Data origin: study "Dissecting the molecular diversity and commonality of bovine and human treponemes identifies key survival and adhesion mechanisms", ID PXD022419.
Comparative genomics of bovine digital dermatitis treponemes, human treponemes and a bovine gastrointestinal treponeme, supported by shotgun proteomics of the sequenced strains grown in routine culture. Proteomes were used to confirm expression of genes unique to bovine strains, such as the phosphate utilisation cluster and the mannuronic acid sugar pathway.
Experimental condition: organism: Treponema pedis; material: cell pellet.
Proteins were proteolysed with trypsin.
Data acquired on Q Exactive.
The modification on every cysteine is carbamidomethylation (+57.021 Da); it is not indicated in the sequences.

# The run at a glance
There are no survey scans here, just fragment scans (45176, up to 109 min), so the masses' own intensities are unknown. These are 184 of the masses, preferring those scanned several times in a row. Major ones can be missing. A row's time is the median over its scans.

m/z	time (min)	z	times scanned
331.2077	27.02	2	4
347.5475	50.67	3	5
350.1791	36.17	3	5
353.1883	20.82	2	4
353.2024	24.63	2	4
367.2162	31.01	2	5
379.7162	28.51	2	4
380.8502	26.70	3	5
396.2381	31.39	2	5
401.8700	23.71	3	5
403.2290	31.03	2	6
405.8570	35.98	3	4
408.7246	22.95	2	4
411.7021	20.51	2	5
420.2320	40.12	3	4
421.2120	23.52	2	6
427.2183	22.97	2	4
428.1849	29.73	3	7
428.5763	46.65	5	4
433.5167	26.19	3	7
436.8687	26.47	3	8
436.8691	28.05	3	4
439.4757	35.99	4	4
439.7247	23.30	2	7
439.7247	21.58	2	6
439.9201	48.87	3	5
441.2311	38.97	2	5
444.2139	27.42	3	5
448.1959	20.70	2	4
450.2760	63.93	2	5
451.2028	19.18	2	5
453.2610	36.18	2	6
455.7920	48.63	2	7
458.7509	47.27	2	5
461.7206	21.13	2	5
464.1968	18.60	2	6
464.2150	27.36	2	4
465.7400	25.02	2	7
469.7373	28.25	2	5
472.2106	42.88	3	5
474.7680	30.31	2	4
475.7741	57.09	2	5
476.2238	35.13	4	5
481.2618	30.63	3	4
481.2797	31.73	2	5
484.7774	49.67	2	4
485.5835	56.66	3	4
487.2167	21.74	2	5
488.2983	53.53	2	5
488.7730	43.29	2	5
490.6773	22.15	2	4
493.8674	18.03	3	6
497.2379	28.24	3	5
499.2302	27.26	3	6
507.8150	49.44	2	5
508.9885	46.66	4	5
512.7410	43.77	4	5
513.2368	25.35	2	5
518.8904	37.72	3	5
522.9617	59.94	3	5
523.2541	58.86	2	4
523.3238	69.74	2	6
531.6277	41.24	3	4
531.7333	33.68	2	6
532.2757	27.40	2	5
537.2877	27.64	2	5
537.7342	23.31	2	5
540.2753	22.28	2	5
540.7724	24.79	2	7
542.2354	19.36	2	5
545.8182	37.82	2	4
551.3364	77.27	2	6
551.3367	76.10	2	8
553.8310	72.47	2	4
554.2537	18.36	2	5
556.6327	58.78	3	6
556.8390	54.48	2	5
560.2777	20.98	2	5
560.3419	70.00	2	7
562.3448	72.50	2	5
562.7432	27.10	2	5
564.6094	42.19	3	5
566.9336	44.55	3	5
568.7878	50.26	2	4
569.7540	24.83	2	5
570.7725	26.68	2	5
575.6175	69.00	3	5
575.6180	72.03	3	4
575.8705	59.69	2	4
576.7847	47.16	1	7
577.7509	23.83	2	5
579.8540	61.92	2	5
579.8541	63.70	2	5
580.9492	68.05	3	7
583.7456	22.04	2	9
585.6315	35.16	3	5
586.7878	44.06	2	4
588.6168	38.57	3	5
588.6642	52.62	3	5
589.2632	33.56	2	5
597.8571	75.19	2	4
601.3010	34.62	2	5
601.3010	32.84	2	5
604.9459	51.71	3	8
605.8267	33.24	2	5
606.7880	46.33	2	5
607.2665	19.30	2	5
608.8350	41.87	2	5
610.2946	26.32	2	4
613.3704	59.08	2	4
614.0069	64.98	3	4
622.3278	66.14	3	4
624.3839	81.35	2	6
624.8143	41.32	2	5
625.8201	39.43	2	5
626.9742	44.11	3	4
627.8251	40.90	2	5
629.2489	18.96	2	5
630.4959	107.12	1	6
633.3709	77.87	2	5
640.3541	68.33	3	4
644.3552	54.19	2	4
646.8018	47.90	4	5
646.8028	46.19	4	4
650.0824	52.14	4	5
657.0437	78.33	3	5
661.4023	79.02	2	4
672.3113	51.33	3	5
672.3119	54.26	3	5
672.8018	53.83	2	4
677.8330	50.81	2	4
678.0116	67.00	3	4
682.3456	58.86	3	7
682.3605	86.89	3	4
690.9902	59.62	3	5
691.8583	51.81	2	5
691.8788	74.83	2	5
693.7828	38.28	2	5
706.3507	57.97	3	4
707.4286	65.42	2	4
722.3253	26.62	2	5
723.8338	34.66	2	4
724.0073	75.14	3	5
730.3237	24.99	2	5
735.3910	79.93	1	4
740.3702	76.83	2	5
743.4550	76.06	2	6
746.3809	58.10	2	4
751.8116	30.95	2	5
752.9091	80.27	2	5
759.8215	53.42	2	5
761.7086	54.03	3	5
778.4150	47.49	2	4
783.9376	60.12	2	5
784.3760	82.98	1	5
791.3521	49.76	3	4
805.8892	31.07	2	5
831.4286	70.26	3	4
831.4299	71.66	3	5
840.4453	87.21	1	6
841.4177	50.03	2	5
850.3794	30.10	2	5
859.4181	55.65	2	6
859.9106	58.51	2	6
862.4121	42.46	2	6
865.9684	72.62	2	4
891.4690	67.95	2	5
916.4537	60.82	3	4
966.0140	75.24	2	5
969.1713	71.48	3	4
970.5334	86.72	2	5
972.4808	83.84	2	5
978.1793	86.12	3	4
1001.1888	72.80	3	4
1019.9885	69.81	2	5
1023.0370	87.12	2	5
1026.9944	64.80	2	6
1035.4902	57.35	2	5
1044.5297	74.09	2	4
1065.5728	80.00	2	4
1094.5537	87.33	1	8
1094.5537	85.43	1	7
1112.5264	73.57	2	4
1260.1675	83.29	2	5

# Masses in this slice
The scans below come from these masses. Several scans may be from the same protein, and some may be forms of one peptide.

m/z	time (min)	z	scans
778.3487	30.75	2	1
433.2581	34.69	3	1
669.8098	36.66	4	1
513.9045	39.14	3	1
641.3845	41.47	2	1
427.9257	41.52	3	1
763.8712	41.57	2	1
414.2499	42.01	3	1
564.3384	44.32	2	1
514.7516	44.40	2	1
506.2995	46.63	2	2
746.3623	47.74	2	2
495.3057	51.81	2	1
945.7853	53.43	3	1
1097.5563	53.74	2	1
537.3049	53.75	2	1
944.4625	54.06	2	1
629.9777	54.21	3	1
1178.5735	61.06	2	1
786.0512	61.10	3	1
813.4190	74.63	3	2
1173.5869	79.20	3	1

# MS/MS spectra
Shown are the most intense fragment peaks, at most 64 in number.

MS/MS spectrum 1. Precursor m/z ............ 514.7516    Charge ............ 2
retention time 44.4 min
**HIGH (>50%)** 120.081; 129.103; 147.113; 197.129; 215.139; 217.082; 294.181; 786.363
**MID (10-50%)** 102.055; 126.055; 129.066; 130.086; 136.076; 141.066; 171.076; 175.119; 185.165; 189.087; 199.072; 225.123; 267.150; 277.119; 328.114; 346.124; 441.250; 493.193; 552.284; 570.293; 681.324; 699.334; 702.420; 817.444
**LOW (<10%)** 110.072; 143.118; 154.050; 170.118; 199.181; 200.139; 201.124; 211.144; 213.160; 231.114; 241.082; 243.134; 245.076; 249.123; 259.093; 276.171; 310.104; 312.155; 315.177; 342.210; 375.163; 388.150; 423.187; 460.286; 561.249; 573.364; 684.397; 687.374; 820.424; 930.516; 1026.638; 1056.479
Fragment ions:
ion	m/z
y1	147.11
y2	294.18
y3	441.25
y4	570.29
y5	699.33
y6	786.36
b2	243.13
y1-H2O	129.10
y1-NH3	130.09
y2-H2O	276.17
y4-H2O	552.28
y5-H2O	681.32
b2-H2O	225.12
b3-H2O	312.16
a1	102.06
a2	215.14
int(SE-CO)	189.09
int(SE-H2O)	199.07
int(LS)	201.12
int(SE)	217.08
int(EE-H2O)	241.08
int(EF-CO)	249.12
int(EE)	259.09
int(EF)	277.12
int(SEE-H2O)	328.11
int(SEE)	346.12
int(SEEF)	493.19
imm F	120.08
Sequence: ELSEEFFK, 0.99

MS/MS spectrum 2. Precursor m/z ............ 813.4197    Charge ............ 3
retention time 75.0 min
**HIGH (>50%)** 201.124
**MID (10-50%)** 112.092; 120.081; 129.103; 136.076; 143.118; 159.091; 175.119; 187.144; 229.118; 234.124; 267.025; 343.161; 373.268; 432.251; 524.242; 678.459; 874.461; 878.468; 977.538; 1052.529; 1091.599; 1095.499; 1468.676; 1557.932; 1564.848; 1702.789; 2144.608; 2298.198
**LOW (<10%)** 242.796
Fragment ions:
ion	m/z
y1	175.12
y3	432.25
y7	878.47
y8	977.54
b2	229.12
b3	343.16
a2	201.12
imm F	120.08
Sequence: DINFMGVILTNENVFLADKER, 0.90

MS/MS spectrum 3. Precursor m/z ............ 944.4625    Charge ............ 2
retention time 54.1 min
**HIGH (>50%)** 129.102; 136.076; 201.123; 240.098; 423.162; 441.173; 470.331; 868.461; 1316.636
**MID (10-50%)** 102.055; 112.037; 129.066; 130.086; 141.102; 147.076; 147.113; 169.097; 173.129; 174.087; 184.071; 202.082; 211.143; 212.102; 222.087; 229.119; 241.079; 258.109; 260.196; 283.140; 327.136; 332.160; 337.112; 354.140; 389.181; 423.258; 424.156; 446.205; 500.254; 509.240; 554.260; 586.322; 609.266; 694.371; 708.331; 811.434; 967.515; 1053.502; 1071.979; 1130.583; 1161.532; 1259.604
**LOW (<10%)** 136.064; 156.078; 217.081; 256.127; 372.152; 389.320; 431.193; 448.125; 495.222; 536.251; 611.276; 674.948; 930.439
Fragment ions:
ion	m/z
y1	147.11
y2	260.20
y3	423.26
y4	586.32
y7	811.43
y8	868.46
y9	967.52
y10	1130.58
y12	1316.64
b2	258.11
b3	372.15
y1-H2O	129.10
y1-NH3	130.09
b2-H2O	240.10
b2-NH3	241.08
b3-H2O	354.14
b4-H2O	441.17
b5-H2O	554.26
b6-H2O	611.28
a1	102.06
int(PA-CO)	141.10
int(PA)	169.10
int(SL-CO)	173.13
int(NS-CO)	174.09
int(NS-H2O)	184.07
int(SL)	201.12
int(NS)	202.08
int(GGP)	212.10
int(GGPA)	283.14
int(PAY)	332.16
int(GPAY)	389.18
int(PAYY)	495.22
imm Y	136.08
Sequence: EQNSLGEYVGGPAYYLK, 0.99

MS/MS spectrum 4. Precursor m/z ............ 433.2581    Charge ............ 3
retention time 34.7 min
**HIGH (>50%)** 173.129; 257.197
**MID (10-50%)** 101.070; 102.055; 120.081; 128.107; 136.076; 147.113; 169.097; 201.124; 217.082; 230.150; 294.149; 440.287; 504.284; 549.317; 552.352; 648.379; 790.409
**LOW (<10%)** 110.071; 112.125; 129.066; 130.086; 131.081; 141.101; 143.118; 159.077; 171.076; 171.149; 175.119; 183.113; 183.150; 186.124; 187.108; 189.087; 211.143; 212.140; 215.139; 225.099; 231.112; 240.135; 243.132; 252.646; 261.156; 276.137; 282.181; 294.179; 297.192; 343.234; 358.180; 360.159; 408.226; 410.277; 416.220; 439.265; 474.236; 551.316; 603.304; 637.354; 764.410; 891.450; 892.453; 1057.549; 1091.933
Fragment ions:
ion	m/z
y1	147.11
y2	294.15
y4	504.28
y4++	252.65
b5	439.27
b6	552.35
y1-NH3	130.09
y2-CH4SO	230.15
y2-H2O	276.14
y3-CH4SO	343.23
y4-CH4SO	440.29
imm E	102.06
Sequence: AAKPAILEPIM(ox)K, 0.90

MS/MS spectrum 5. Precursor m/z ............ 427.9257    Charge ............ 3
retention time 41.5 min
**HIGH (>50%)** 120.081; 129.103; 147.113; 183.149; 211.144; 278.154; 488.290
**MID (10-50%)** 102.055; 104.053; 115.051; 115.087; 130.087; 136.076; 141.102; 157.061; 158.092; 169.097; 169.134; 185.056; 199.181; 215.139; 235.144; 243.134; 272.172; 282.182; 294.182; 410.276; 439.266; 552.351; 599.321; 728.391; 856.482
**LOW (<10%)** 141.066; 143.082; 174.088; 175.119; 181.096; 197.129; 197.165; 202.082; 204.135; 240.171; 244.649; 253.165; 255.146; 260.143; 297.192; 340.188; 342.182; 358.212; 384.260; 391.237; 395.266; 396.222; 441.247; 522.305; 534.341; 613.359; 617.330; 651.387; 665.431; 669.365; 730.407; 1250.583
Compared with scan 4, the neutral mass is about 16.00 Da lighter. Shared peaks include that scan's b5, b6 and y1. Shifted by that mass, divided by the ion's charge: scan 4's y2 to 278.15, y4 to 488.29, y4++ to 244.65.
Fragment ions:
ion	m/z
y1	147.11
y2	278.15
y3	391.24
y4	488.29
y4++	244.65
y5	617.33
y6	730.41
b2	143.08
b5	439.27
b6	552.35
b7	665.43
y1-H2O	129.10
y1-NH3	130.09
y2-H2O	260.14
y5-H2O	599.32
b3-H2O	253.17
b6-H2O	534.34
a2	115.09
int(PAI)	282.18
int(AKP)	297.19
int(LEP)	340.19
int(PIM)	342.18
int(PAIL)	395.27
int(KPAI)	410.28
imm E	102.06
imm M	104.05
Sequence: AAKPAILEPIMK, 0.99

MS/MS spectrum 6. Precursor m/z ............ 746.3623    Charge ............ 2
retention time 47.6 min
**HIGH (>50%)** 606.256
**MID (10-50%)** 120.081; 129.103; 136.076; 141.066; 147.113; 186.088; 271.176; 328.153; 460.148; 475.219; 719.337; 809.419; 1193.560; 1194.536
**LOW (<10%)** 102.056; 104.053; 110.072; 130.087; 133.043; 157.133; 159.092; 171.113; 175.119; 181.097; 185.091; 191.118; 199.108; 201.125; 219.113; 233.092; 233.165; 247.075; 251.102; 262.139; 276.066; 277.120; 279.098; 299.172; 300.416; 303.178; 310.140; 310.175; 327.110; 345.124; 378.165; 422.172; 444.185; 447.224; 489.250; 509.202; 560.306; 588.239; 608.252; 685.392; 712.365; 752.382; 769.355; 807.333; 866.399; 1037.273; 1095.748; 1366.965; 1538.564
Fragment ions:
ion	m/z
y1	147.11
y2	262.14
y3	422.17
y4	509.20
y5	606.26
y6	719.34
y7	866.40
y10	1193.56
b3	186.09
b4	299.17
y1-H2O	129.10
y1-NH3	130.09
y5-H2O	588.24
a4	271.18
int(PT-CO)	171.11
int(PT-H2O)	181.10
int(PS)	185.09
int(PT)	199.11
int(CD)	276.07
int(EF)	277.12
int(PTE-H2O)	310.14
int(PSC-H2O)	327.11
int(PTE)	328.15
int(PSC)	345.12
int(TEF)	378.17
int(PSCD)	460.15
int(PTEF)	475.22
imm E	102.06
imm F	120.08
imm C(cam)	133.04
Sequence: GGAIPTEFIPSCDK, 0.99

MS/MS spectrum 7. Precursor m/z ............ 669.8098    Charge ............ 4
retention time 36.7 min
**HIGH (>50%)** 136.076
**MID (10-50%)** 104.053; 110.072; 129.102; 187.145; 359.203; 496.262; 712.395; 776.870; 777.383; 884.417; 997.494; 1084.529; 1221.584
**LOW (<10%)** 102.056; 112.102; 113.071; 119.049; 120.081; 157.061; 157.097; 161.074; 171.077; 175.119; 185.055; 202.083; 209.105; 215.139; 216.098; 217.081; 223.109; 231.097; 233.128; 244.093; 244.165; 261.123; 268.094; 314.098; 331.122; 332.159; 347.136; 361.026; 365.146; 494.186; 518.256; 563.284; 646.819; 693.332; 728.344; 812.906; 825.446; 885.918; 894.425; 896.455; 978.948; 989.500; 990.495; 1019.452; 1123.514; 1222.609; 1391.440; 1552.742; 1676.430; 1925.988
Fragment ions:
ion	m/z
y1	175.12
y3	359.20
y4	496.26
y8	896.46
y9	997.49
y10	1084.53
y11	1221.58
y12++	646.82
y13++	728.34
y14	1552.74
y14++	776.87
y14+++	518.26
y17++	884.42
b2	157.10
a2	129.10
int(IT-CO)	187.15
int(SN)	202.08
int(IT)	215.14
int(GSA)	216.10
int(TD)	217.08
int(PY-CO)	233.13
int(NE)	244.09
int(PY)	261.12
int(SNE)	331.12
int(APY)	332.16
int(MGSA)	347.14
int(YSN)	365.15
int(YSNE)	494.19
imm E	102.06
imm M	104.05
imm H	110.07
imm Y	136.08
Sequence: GVYSNEAGMGSAPYAHSTAITDHPSR, 0.90

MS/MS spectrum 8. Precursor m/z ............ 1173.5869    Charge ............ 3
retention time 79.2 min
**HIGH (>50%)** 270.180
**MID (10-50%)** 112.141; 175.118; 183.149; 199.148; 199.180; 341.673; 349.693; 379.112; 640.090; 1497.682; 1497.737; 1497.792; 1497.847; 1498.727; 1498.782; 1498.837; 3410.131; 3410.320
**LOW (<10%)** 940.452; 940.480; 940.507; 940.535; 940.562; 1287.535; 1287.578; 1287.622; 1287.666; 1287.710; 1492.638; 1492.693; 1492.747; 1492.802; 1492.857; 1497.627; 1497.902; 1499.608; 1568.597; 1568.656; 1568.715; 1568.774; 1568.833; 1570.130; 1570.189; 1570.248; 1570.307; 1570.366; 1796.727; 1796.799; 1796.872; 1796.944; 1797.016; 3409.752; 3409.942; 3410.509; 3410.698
Fragment ions:
ion	m/z
y1	175.12
y8	940.54
y11	1287.62
y13	1497.79
y16	1796.94
y28++	1568.72
b3	270.18
Sequence: GVIISSTEDDSFTRVDAEVPLSEMFGFSTILR, 0.60

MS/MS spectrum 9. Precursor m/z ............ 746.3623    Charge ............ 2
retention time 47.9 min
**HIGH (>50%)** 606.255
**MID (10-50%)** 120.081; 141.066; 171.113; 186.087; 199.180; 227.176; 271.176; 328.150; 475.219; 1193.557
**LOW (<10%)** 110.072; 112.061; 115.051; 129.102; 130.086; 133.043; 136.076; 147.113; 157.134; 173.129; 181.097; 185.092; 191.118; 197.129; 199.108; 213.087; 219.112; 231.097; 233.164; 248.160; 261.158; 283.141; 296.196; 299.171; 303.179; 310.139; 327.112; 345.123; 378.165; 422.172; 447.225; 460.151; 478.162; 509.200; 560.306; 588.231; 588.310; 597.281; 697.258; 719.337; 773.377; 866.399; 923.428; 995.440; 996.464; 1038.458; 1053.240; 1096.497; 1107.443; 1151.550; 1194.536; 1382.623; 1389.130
The same precursor as scan 6 and at about the same time. Recurring here: that scan's b4, y1, y3, y4, y5, y6, y7 and y10.
Fragment ions:
ion	m/z
y1	147.11
y3	422.17
y4	509.20
y5	606.26
y6	719.34
y7	866.40
y8	995.44
y9	1096.50
y10	1193.56
y10++	597.28
b2	115.05
b3	186.09
b4	299.17
b8	773.38
y1-H2O	129.10
y1-NH3	130.09
a4	271.18
int(PT-CO)	171.11
int(PT-H2O)	181.10
int(PS)	185.09
int(PT)	199.11
int(TE-H2O)	213.09
int(TE)	231.10
int(FI-CO)	233.16
int(FI)	261.16
int(PTE-H2O)	310.14
int(PSC-H2O)	327.11
int(PTE)	328.15
int(PSC)	345.12
int(TEF)	378.17
int(PSCD)	460.15
int(PTEF)	475.22
imm F	120.08
imm C(cam)	133.04
Sequence: GGAIPTEFIPSCDK, 0.99

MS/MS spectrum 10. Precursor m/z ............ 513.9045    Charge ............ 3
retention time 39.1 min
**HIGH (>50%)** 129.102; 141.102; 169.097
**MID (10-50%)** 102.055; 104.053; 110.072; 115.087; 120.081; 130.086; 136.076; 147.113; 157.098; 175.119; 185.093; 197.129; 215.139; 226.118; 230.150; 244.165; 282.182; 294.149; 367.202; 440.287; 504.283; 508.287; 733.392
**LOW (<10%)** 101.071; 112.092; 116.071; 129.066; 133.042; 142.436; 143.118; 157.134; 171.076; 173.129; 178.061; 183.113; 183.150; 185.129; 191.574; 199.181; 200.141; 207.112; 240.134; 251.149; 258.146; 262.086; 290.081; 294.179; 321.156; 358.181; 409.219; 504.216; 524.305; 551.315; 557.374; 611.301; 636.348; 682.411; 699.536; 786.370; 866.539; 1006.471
Fragment ions:
ion	m/z
y1	175.12
y3	409.22
y4	508.29
y5	636.35
y6	733.39
y6++	367.20
b2	290.08
y2-NH3	321.16
a1	133.04
a2	262.09
imm Q	101.07
imm E	102.06
imm M	104.05
imm Y	136.08
Sequence: CEVETGMPQVAYR, 0.99

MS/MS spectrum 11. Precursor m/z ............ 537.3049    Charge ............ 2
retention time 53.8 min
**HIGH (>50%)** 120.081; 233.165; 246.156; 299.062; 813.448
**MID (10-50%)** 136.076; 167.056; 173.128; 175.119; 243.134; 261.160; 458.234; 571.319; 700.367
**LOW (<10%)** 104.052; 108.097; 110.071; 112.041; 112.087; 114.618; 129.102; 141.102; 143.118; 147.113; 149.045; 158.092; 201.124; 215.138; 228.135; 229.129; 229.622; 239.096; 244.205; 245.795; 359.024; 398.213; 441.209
Fragment ions:
ion	m/z
y1	175.12
y2	246.16
y4	458.23
y4++	229.62
y5	571.32
y6	700.37
y7	813.45
b2	261.16
y1-NH3	158.09
y2-NH3	229.13
y4-NH3	441.21
a2	233.17
int(LE-CO)	215.14
int(LE)	243.13
imm R-NH3	112.09
imm F	120.08
Sequence: LFLEIPDAR, 0.99

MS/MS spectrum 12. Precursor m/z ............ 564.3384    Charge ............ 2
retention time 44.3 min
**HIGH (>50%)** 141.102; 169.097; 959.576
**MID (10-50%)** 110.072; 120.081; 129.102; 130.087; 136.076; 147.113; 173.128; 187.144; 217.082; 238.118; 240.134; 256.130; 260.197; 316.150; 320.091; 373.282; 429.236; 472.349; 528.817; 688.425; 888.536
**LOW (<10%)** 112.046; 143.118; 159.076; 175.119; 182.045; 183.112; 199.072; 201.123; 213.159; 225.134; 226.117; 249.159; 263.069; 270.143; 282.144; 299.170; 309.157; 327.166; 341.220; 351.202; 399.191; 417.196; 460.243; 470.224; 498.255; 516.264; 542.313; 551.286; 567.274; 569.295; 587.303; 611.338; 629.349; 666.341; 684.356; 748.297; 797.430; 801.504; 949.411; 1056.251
Fragment ions:
ion	m/z
y1	147.11
y2	260.20
y3	373.28
y4	472.35
y6	688.43
y7	801.50
y8	888.54
y9	959.58
y10++	528.82
b2	169.10
b3	240.13
b4	327.17
y1-H2O	129.10
y1-NH3	130.09
b4-H2O	309.16
a2	141.10
a4	299.17
int(AS)	159.08
int(SI-CO)	173.13
int(SI-H2O)	183.11
int(SE-H2O)	199.07
int(SI)	201.12
int(VL)	213.16
int(SE)	217.08
int(PAS-H2O)	238.12
int(PAS)	256.13
int(SEV)	316.15
int(SISE)	417.20
int(ISEV)	429.24
Sequence: APASISEVLIK, 0.99

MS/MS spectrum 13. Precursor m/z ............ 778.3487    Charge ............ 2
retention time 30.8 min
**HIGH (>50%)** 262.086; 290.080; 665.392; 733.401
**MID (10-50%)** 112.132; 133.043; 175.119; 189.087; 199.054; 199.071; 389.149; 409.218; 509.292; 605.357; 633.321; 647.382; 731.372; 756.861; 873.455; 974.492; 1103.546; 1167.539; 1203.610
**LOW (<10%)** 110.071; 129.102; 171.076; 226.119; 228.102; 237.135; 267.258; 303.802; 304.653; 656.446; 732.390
Against scan 10, this peptide measures about 15.99 Da heavier. Shared peaks include that scan's b2, y1, y3 and y6.
Fragment ions:
ion	m/z
y1	175.12
y3	409.22
y6	733.40
y10	1167.54
b2	290.08
b3	389.15
y8-CH4SO	873.46
y10-CH4SO	1103.55
a1	133.04
a2	262.09
int(PQ)	226.12
Sequence: CEVETGM(ox)PQVAYR, 0.90

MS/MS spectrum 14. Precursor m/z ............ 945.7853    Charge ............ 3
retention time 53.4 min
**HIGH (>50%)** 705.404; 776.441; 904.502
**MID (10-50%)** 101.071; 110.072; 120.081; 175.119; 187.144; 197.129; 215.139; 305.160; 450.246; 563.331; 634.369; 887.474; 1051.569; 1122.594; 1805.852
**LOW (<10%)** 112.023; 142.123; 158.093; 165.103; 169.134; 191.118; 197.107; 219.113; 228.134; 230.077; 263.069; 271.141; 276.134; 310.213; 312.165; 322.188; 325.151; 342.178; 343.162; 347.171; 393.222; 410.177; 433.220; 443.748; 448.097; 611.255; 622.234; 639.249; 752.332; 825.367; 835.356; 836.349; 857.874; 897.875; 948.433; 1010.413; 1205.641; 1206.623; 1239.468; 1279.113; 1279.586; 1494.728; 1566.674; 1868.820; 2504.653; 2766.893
Fragment ions:
ion	m/z
y1	175.12
y2	322.19
y3	393.22
y4	450.25
y5	563.33
y6	634.37
y7	705.40
y8	776.44
y9	904.50
y10	1051.57
y11	1122.59
b2	215.14
y1-NH3	158.09
y2-NH3	305.16
y4-NH3	433.22
y9-NH3	887.47
y12-CH4SO	1205.64
y15-CH4SO	1494.73
b2-H2O	197.13
b3-H2O	310.21
a2	187.14
int(AF-CO)	191.12
int(AF)	219.11
int(IN)	228.13
int(ND)	230.08
int(DM(ox))	263.07
int(QAA)	271.14
int(FQ)	276.13
int(QAAA)	342.18
int(IND)	343.16
int(AFQ)	347.17
int(GQSH)	410.18
imm Q	101.07
imm H	110.07
imm F	120.08
Sequence: ITINDGQSHPVDSSDM(ox)AFQAAAIGAFR, 0.99

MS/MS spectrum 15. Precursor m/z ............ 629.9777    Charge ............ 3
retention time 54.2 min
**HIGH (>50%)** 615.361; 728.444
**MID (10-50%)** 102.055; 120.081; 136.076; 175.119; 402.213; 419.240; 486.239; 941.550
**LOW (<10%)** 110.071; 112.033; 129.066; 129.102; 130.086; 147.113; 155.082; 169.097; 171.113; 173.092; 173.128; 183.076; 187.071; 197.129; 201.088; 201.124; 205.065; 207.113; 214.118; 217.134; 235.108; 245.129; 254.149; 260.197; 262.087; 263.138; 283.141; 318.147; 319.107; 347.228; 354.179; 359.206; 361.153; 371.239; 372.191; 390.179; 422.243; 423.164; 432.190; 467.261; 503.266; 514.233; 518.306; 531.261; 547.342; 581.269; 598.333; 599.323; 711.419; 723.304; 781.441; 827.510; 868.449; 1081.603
Same neutral mass as scan 3, in a different charge state and at about the same time. The peaks in common include that scan's y1, y2 and y8.
Fragment ions:
ion	m/z
y1	147.11
y2	260.20
y8	868.45
y1-H2O	129.10
y1-NH3	130.09
a1	102.06
imm Y	136.08
Sequence: EQNSLGEYVGGPAYYLK, 0.60
Probable co-eluting peptide: LGM(ox)NVIPVPFR, 2+, precursor 629.85. Ions: b2 171.11, y1 175.12, b3 318.15, y3 419.24, b4 432.19, y4 518.31, b5 531.26, y5 615.36, y6 728.44, y7 827.51

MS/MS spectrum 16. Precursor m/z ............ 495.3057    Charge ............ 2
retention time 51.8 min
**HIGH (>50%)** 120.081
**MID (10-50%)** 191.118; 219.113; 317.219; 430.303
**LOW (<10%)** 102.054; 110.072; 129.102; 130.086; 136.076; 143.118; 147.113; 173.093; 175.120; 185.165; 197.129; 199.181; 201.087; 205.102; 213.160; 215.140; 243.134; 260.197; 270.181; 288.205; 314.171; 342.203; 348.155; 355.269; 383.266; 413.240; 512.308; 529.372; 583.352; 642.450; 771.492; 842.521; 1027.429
Fragment ions:
ion	m/z
y1	147.11
y2	260.20
y3	317.22
y4	430.30
y5	529.37
y6	642.45
y7	771.49
b2	219.11
b3	348.16
y1-H2O	129.10
y1-NH3	130.09
a2	191.12
int(AE-CO)	173.09
int(IV-CO)	185.17
int(AE)	201.09
int(IV)	213.16
int(EI-CO)	215.14
int(EI)	243.13
int(VLG)	270.18
int(AEI)	314.17
int(EIV)	342.20
int(IVLG)	383.27
int(AEIV)	413.24
imm E	102.05
imm F	120.08
Sequence: FAEIVLGIK, 0.99

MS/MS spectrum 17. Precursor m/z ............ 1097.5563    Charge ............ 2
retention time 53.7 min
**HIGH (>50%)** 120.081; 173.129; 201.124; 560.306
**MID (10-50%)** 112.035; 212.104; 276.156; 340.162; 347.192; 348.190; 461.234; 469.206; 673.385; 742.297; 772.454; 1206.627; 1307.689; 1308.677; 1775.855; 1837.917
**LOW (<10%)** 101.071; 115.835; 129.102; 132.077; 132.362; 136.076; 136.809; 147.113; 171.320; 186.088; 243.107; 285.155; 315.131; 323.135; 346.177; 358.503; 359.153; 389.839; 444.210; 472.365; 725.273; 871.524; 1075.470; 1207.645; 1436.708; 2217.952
Fragment ions:
ion	m/z
y1	147.11
y2	276.16
y3	347.19
y4	461.23
y5	560.31
y6	673.39
y7	772.45
y8	871.52
y11	1206.63
y12	1307.69
y13	1436.71
y16	1775.86
b2	201.12
b3	348.19
y1-H2O	129.10
y4-NH3	444.21
a2	173.13
int(NA)	186.09
int(PN)	212.10
int(NQ)	243.11
int(VNA)	285.16
int(NAE)	315.13
int(PNQ)	340.16
int(QET)	359.15
int(PNQE)	469.21
imm Q	101.07
imm F	120.08
imm Y	136.08
Sequence: TVFAPNQETGDYVVIVNAEK, 0.99

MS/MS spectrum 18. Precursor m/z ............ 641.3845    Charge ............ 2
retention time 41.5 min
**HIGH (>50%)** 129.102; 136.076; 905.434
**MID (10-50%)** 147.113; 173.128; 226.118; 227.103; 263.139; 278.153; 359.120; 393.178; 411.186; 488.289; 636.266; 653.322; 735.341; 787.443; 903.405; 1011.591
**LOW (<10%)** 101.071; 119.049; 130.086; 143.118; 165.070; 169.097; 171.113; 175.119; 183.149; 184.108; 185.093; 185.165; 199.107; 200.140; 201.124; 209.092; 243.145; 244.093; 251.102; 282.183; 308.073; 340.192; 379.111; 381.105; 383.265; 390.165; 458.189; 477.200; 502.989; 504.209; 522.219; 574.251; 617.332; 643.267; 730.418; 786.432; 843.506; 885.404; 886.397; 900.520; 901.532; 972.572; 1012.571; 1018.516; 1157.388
The same neutral mass as scan 5, in a different charge state and at about the same time. The peaks in common include that scan's y1, y2, y4, y5 and y6.
Fragment ions:
ion	m/z
y1	147.11
y2	278.15
y4	488.29
y5	617.33
y6	730.42
y7	843.51
y9	1011.59
y1-H2O	129.10
y1-NH3	130.09
Sequence: AAKPAILEPIMK, 0.90
Probable co-eluting peptide: NKPSPEYSIGLVNEDMK, 3+, precursor 640.99. Ions: b2 243.15, y3 393.18, y5 636.27, b6 653.32, y8 905.43

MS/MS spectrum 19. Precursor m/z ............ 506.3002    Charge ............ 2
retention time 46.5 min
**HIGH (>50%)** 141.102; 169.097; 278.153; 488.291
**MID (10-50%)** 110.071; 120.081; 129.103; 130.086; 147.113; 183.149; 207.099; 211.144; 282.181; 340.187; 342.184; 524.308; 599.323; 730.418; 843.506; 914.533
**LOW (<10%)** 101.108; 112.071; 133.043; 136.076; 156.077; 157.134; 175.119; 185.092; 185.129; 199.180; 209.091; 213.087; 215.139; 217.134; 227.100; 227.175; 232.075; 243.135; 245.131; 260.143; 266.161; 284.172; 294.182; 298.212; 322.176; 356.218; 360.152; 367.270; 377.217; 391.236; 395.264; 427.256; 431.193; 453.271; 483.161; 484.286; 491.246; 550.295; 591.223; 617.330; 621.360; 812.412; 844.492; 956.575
Compared with scan 18, the neutral mass is about 270.17 Da lighter. Shared peaks include that scan's y1, y2, y4, y5, y6 and y7.
Fragment ions:
ion	m/z
y1	147.11
y2	278.15
y3	391.24
y4	488.29
y5	617.33
y6	730.42
y7	843.51
y8	914.53
b2	169.10
b3	282.18
b4	395.26
b5	524.31
b6	621.36
y1-H2O	129.10
y1-NH3	130.09
y2-H2O	260.14
y5-H2O	599.32
a2	141.10
a4	367.27
int(AI-CO)	157.13
int(PI-CO)	183.15
int(AI)	185.13
int(IL-CO)	199.18
int(PI)	211.14
int(LE-CO)	215.14
int(IL)	227.18
int(LE)	243.14
int(IM)	245.13
int(AIL)	298.21
int(LEP-H2O)	322.18
int(LEP)	340.19
int(PIM)	342.18
int(ILE)	356.22
int(AILE)	427.26
int(ILEP)	453.27
imm K	101.11
Sequence: PAILEPIMK, 0.99

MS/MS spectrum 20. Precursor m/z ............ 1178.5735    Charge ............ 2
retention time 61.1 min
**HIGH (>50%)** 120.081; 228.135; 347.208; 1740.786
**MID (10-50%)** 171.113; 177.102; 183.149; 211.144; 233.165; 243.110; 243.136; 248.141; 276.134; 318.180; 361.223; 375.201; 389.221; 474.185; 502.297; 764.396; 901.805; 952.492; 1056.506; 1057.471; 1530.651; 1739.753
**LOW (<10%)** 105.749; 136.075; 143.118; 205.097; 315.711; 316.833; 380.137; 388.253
Fragment ions:
ion	m/z
y3	388.25
y4	502.30
y6	764.40
y8	1056.51
b2	171.11
b3	228.14
b4	375.20
a2	143.12
a4	347.21
int(GF-CO)	177.10
int(PI-CO)	183.15
int(GF)	205.10
int(PI)	211.14
int(NQ)	243.11
int(IE)	243.14
int(AGF)	276.13
int(GFI)	318.18
int(AGFI)	389.22
int(TEQD)	474.19
imm F	120.08
imm Y	136.08
Sequence: VAGFIEPITEQDYEFDNQIK, 0.90

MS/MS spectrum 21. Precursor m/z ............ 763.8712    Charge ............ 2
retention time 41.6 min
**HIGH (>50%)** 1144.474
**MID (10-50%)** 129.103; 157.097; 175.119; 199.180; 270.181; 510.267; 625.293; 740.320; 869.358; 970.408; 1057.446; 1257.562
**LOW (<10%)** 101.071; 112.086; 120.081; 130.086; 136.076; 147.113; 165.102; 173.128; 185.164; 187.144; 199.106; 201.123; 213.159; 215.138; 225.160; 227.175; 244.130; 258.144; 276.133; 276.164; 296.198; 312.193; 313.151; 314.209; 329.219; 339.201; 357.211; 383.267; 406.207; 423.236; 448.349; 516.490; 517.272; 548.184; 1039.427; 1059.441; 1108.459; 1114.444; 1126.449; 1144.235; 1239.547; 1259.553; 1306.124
Fragment ions:
ion	m/z
y1	175.12
y2	276.16
y3	423.24
y4	510.27
y5	625.29
y6	740.32
y7	869.36
y8	970.41
y9	1057.45
y10	1144.47
y11	1257.56
b2	157.10
b3	270.18
b4	383.27
y3-NH3	406.21
y9-H2O	1039.43
y10-H2O	1126.45
y11-H2O	1239.55
a2	129.10
int(IS-CO)	173.13
int(VI-CO)	185.16
int(II-CO)	199.18
int(IS)	201.12
int(VI)	213.16
int(II)	227.18
int(IIS-H2O)	296.20
int(IIS)	314.21
imm R-NH3	112.09
imm F	120.08
Sequence: GVIISSTEDDSFTR, 0.99

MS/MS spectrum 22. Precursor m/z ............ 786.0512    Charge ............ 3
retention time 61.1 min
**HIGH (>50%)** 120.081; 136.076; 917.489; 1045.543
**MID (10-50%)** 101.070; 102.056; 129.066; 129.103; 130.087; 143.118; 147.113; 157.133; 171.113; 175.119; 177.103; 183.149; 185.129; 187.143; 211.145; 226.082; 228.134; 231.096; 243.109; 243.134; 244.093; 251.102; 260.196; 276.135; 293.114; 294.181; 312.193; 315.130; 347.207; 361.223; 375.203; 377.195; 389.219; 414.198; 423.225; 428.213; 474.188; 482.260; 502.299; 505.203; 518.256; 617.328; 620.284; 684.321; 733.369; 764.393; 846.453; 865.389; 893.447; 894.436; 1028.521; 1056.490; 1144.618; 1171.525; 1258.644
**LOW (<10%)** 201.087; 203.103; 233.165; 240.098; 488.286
The same neutral mass as scan 20, at another charge and at about the same time. Recurring here: that scan's b2, b3, b4, y4, y6 and y8.
Fragment ions:
ion	m/z
y1	147.11
y2	260.20
y4	502.30
y6	764.39
y8	1056.49
y9	1171.53
b2	171.11
b3	228.13
b4	375.20
b5	488.29
b6	617.33
y1-H2O	129.10
y1-NH3	130.09
a2	143.12
a4	347.21
int(AGF)	276.14
int(PIT-H2O)	294.18
int(PIT)	312.19
int(AGFI)	389.22
int(FDNQ)	505.20
int(PITEQD)	684.32
imm Q	101.07
imm E	102.06
imm F	120.08
imm Y	136.08
Sequence: VAGFIEPITEQDYEFDNQIK, 0.99

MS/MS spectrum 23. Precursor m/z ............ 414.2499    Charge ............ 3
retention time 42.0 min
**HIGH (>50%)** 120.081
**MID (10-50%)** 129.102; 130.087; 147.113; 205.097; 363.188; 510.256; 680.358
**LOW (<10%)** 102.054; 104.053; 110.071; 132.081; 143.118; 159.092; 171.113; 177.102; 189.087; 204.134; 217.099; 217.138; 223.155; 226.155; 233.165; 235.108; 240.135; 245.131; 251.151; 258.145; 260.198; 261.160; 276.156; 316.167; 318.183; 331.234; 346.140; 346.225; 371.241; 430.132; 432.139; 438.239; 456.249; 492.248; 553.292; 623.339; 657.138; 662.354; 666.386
Fragment ions:
ion	m/z
y1	147.11
y2	260.20
y3	331.23
b2	226.16
b4	456.25
b5	553.29
b6	666.39
y1-H2O	129.10
y1-NH3	130.09
b4-H2O	438.24
imm E	102.05
imm M	104.05
Sequence: KPTEPLMIAIK, 0.90
Probable co-eluting peptide: FGIFSEK, 2+, precursor 414.22. Ions: b2 205.10, y2 276.16, b3 318.18, y3 363.19, y4 510.26, y5 623.34, y6 680.36

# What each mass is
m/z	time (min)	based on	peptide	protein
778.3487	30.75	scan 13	CEVETGM(ox)PQVAYR	fusA-2
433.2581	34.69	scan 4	AAKPAILEPIM(ox)K	fusA-2
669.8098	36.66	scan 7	GVYSNEAGMGSAPYAHSTAITDHPSR	agcS
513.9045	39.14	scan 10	CEVETGMPQVAYR	fusA-2
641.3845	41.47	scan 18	AAKPAILEPIMK	fusA-2
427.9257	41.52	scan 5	AAKPAILEPIMK	fusA-2
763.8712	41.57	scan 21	GVIISSTEDDSFTR	fusA-2
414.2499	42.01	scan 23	KPTEPLMIAIK	rplM
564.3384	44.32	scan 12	APASISEVLIK	fusA-2
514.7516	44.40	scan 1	ELSEEFFK	agcS
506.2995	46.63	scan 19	PAILEPIMK	fusA-2
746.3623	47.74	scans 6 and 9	GGAIPTEFIPSCDK	fusA-2
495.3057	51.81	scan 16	FAEIVLGIK	agcS
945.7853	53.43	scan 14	ITINDGQSHPVDSSDM(ox)AFQAAAIGAFR	fusA-2
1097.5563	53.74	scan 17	TVFAPNQETGDYVVIVNAEK	rplM
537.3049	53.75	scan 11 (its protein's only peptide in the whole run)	LFLEIPDAR	ispG (rests on one peptide)
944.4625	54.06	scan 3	EQNSLGEYVGGPAYYLK	agcS
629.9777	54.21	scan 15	EQNSLGEYVGGPAYYLK (uncertain)	agcS, if the peptide is right
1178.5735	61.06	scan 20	VAGFIEPITEQDYEFDNQIK	fusA-2
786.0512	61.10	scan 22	VAGFIEPITEQDYEFDNQIK	fusA-2
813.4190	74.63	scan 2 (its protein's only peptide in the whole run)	DINFMGVILTNENVFLADKER	Sarcosine reductase complex component B subunitalpha (S5ZJE4) (rests on one peptide)
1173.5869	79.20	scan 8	GVIISSTEDDSFTRVDAEVPLSEMFGFSTILR (uncertain)	fusA-2, if the peptide is right

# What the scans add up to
- Scans 1, 3, 7 and 16: 4 peptides of Sodium:alanine symporter family protein (agcS, S5ZYR9, Treponema pedis). These scans cover residues 113-121, 124-140, 283-308 and 446-453 of its 462 residues. Scan 15 may belong here too.
- Scans 4, 5, 6, 9, 10, 12, 13, 14, 18, 19, 20, 21 and 22: 8 peptides of Elongation factor G (fusA-2, S6A423, Treponema pedis). These scans cover residues 468-480, 506-539, 560-586, 591-602, 624-637 and 674-684 of its 695 residues. Scan 8 may belong here too.
- Scans 17 and 23: 2 peptides of Large ribosomal subunit protein uL13 (rplM, S6A7W0, Treponema pedis). These scans cover residues 42-61 and 96-106 of its 142 residues.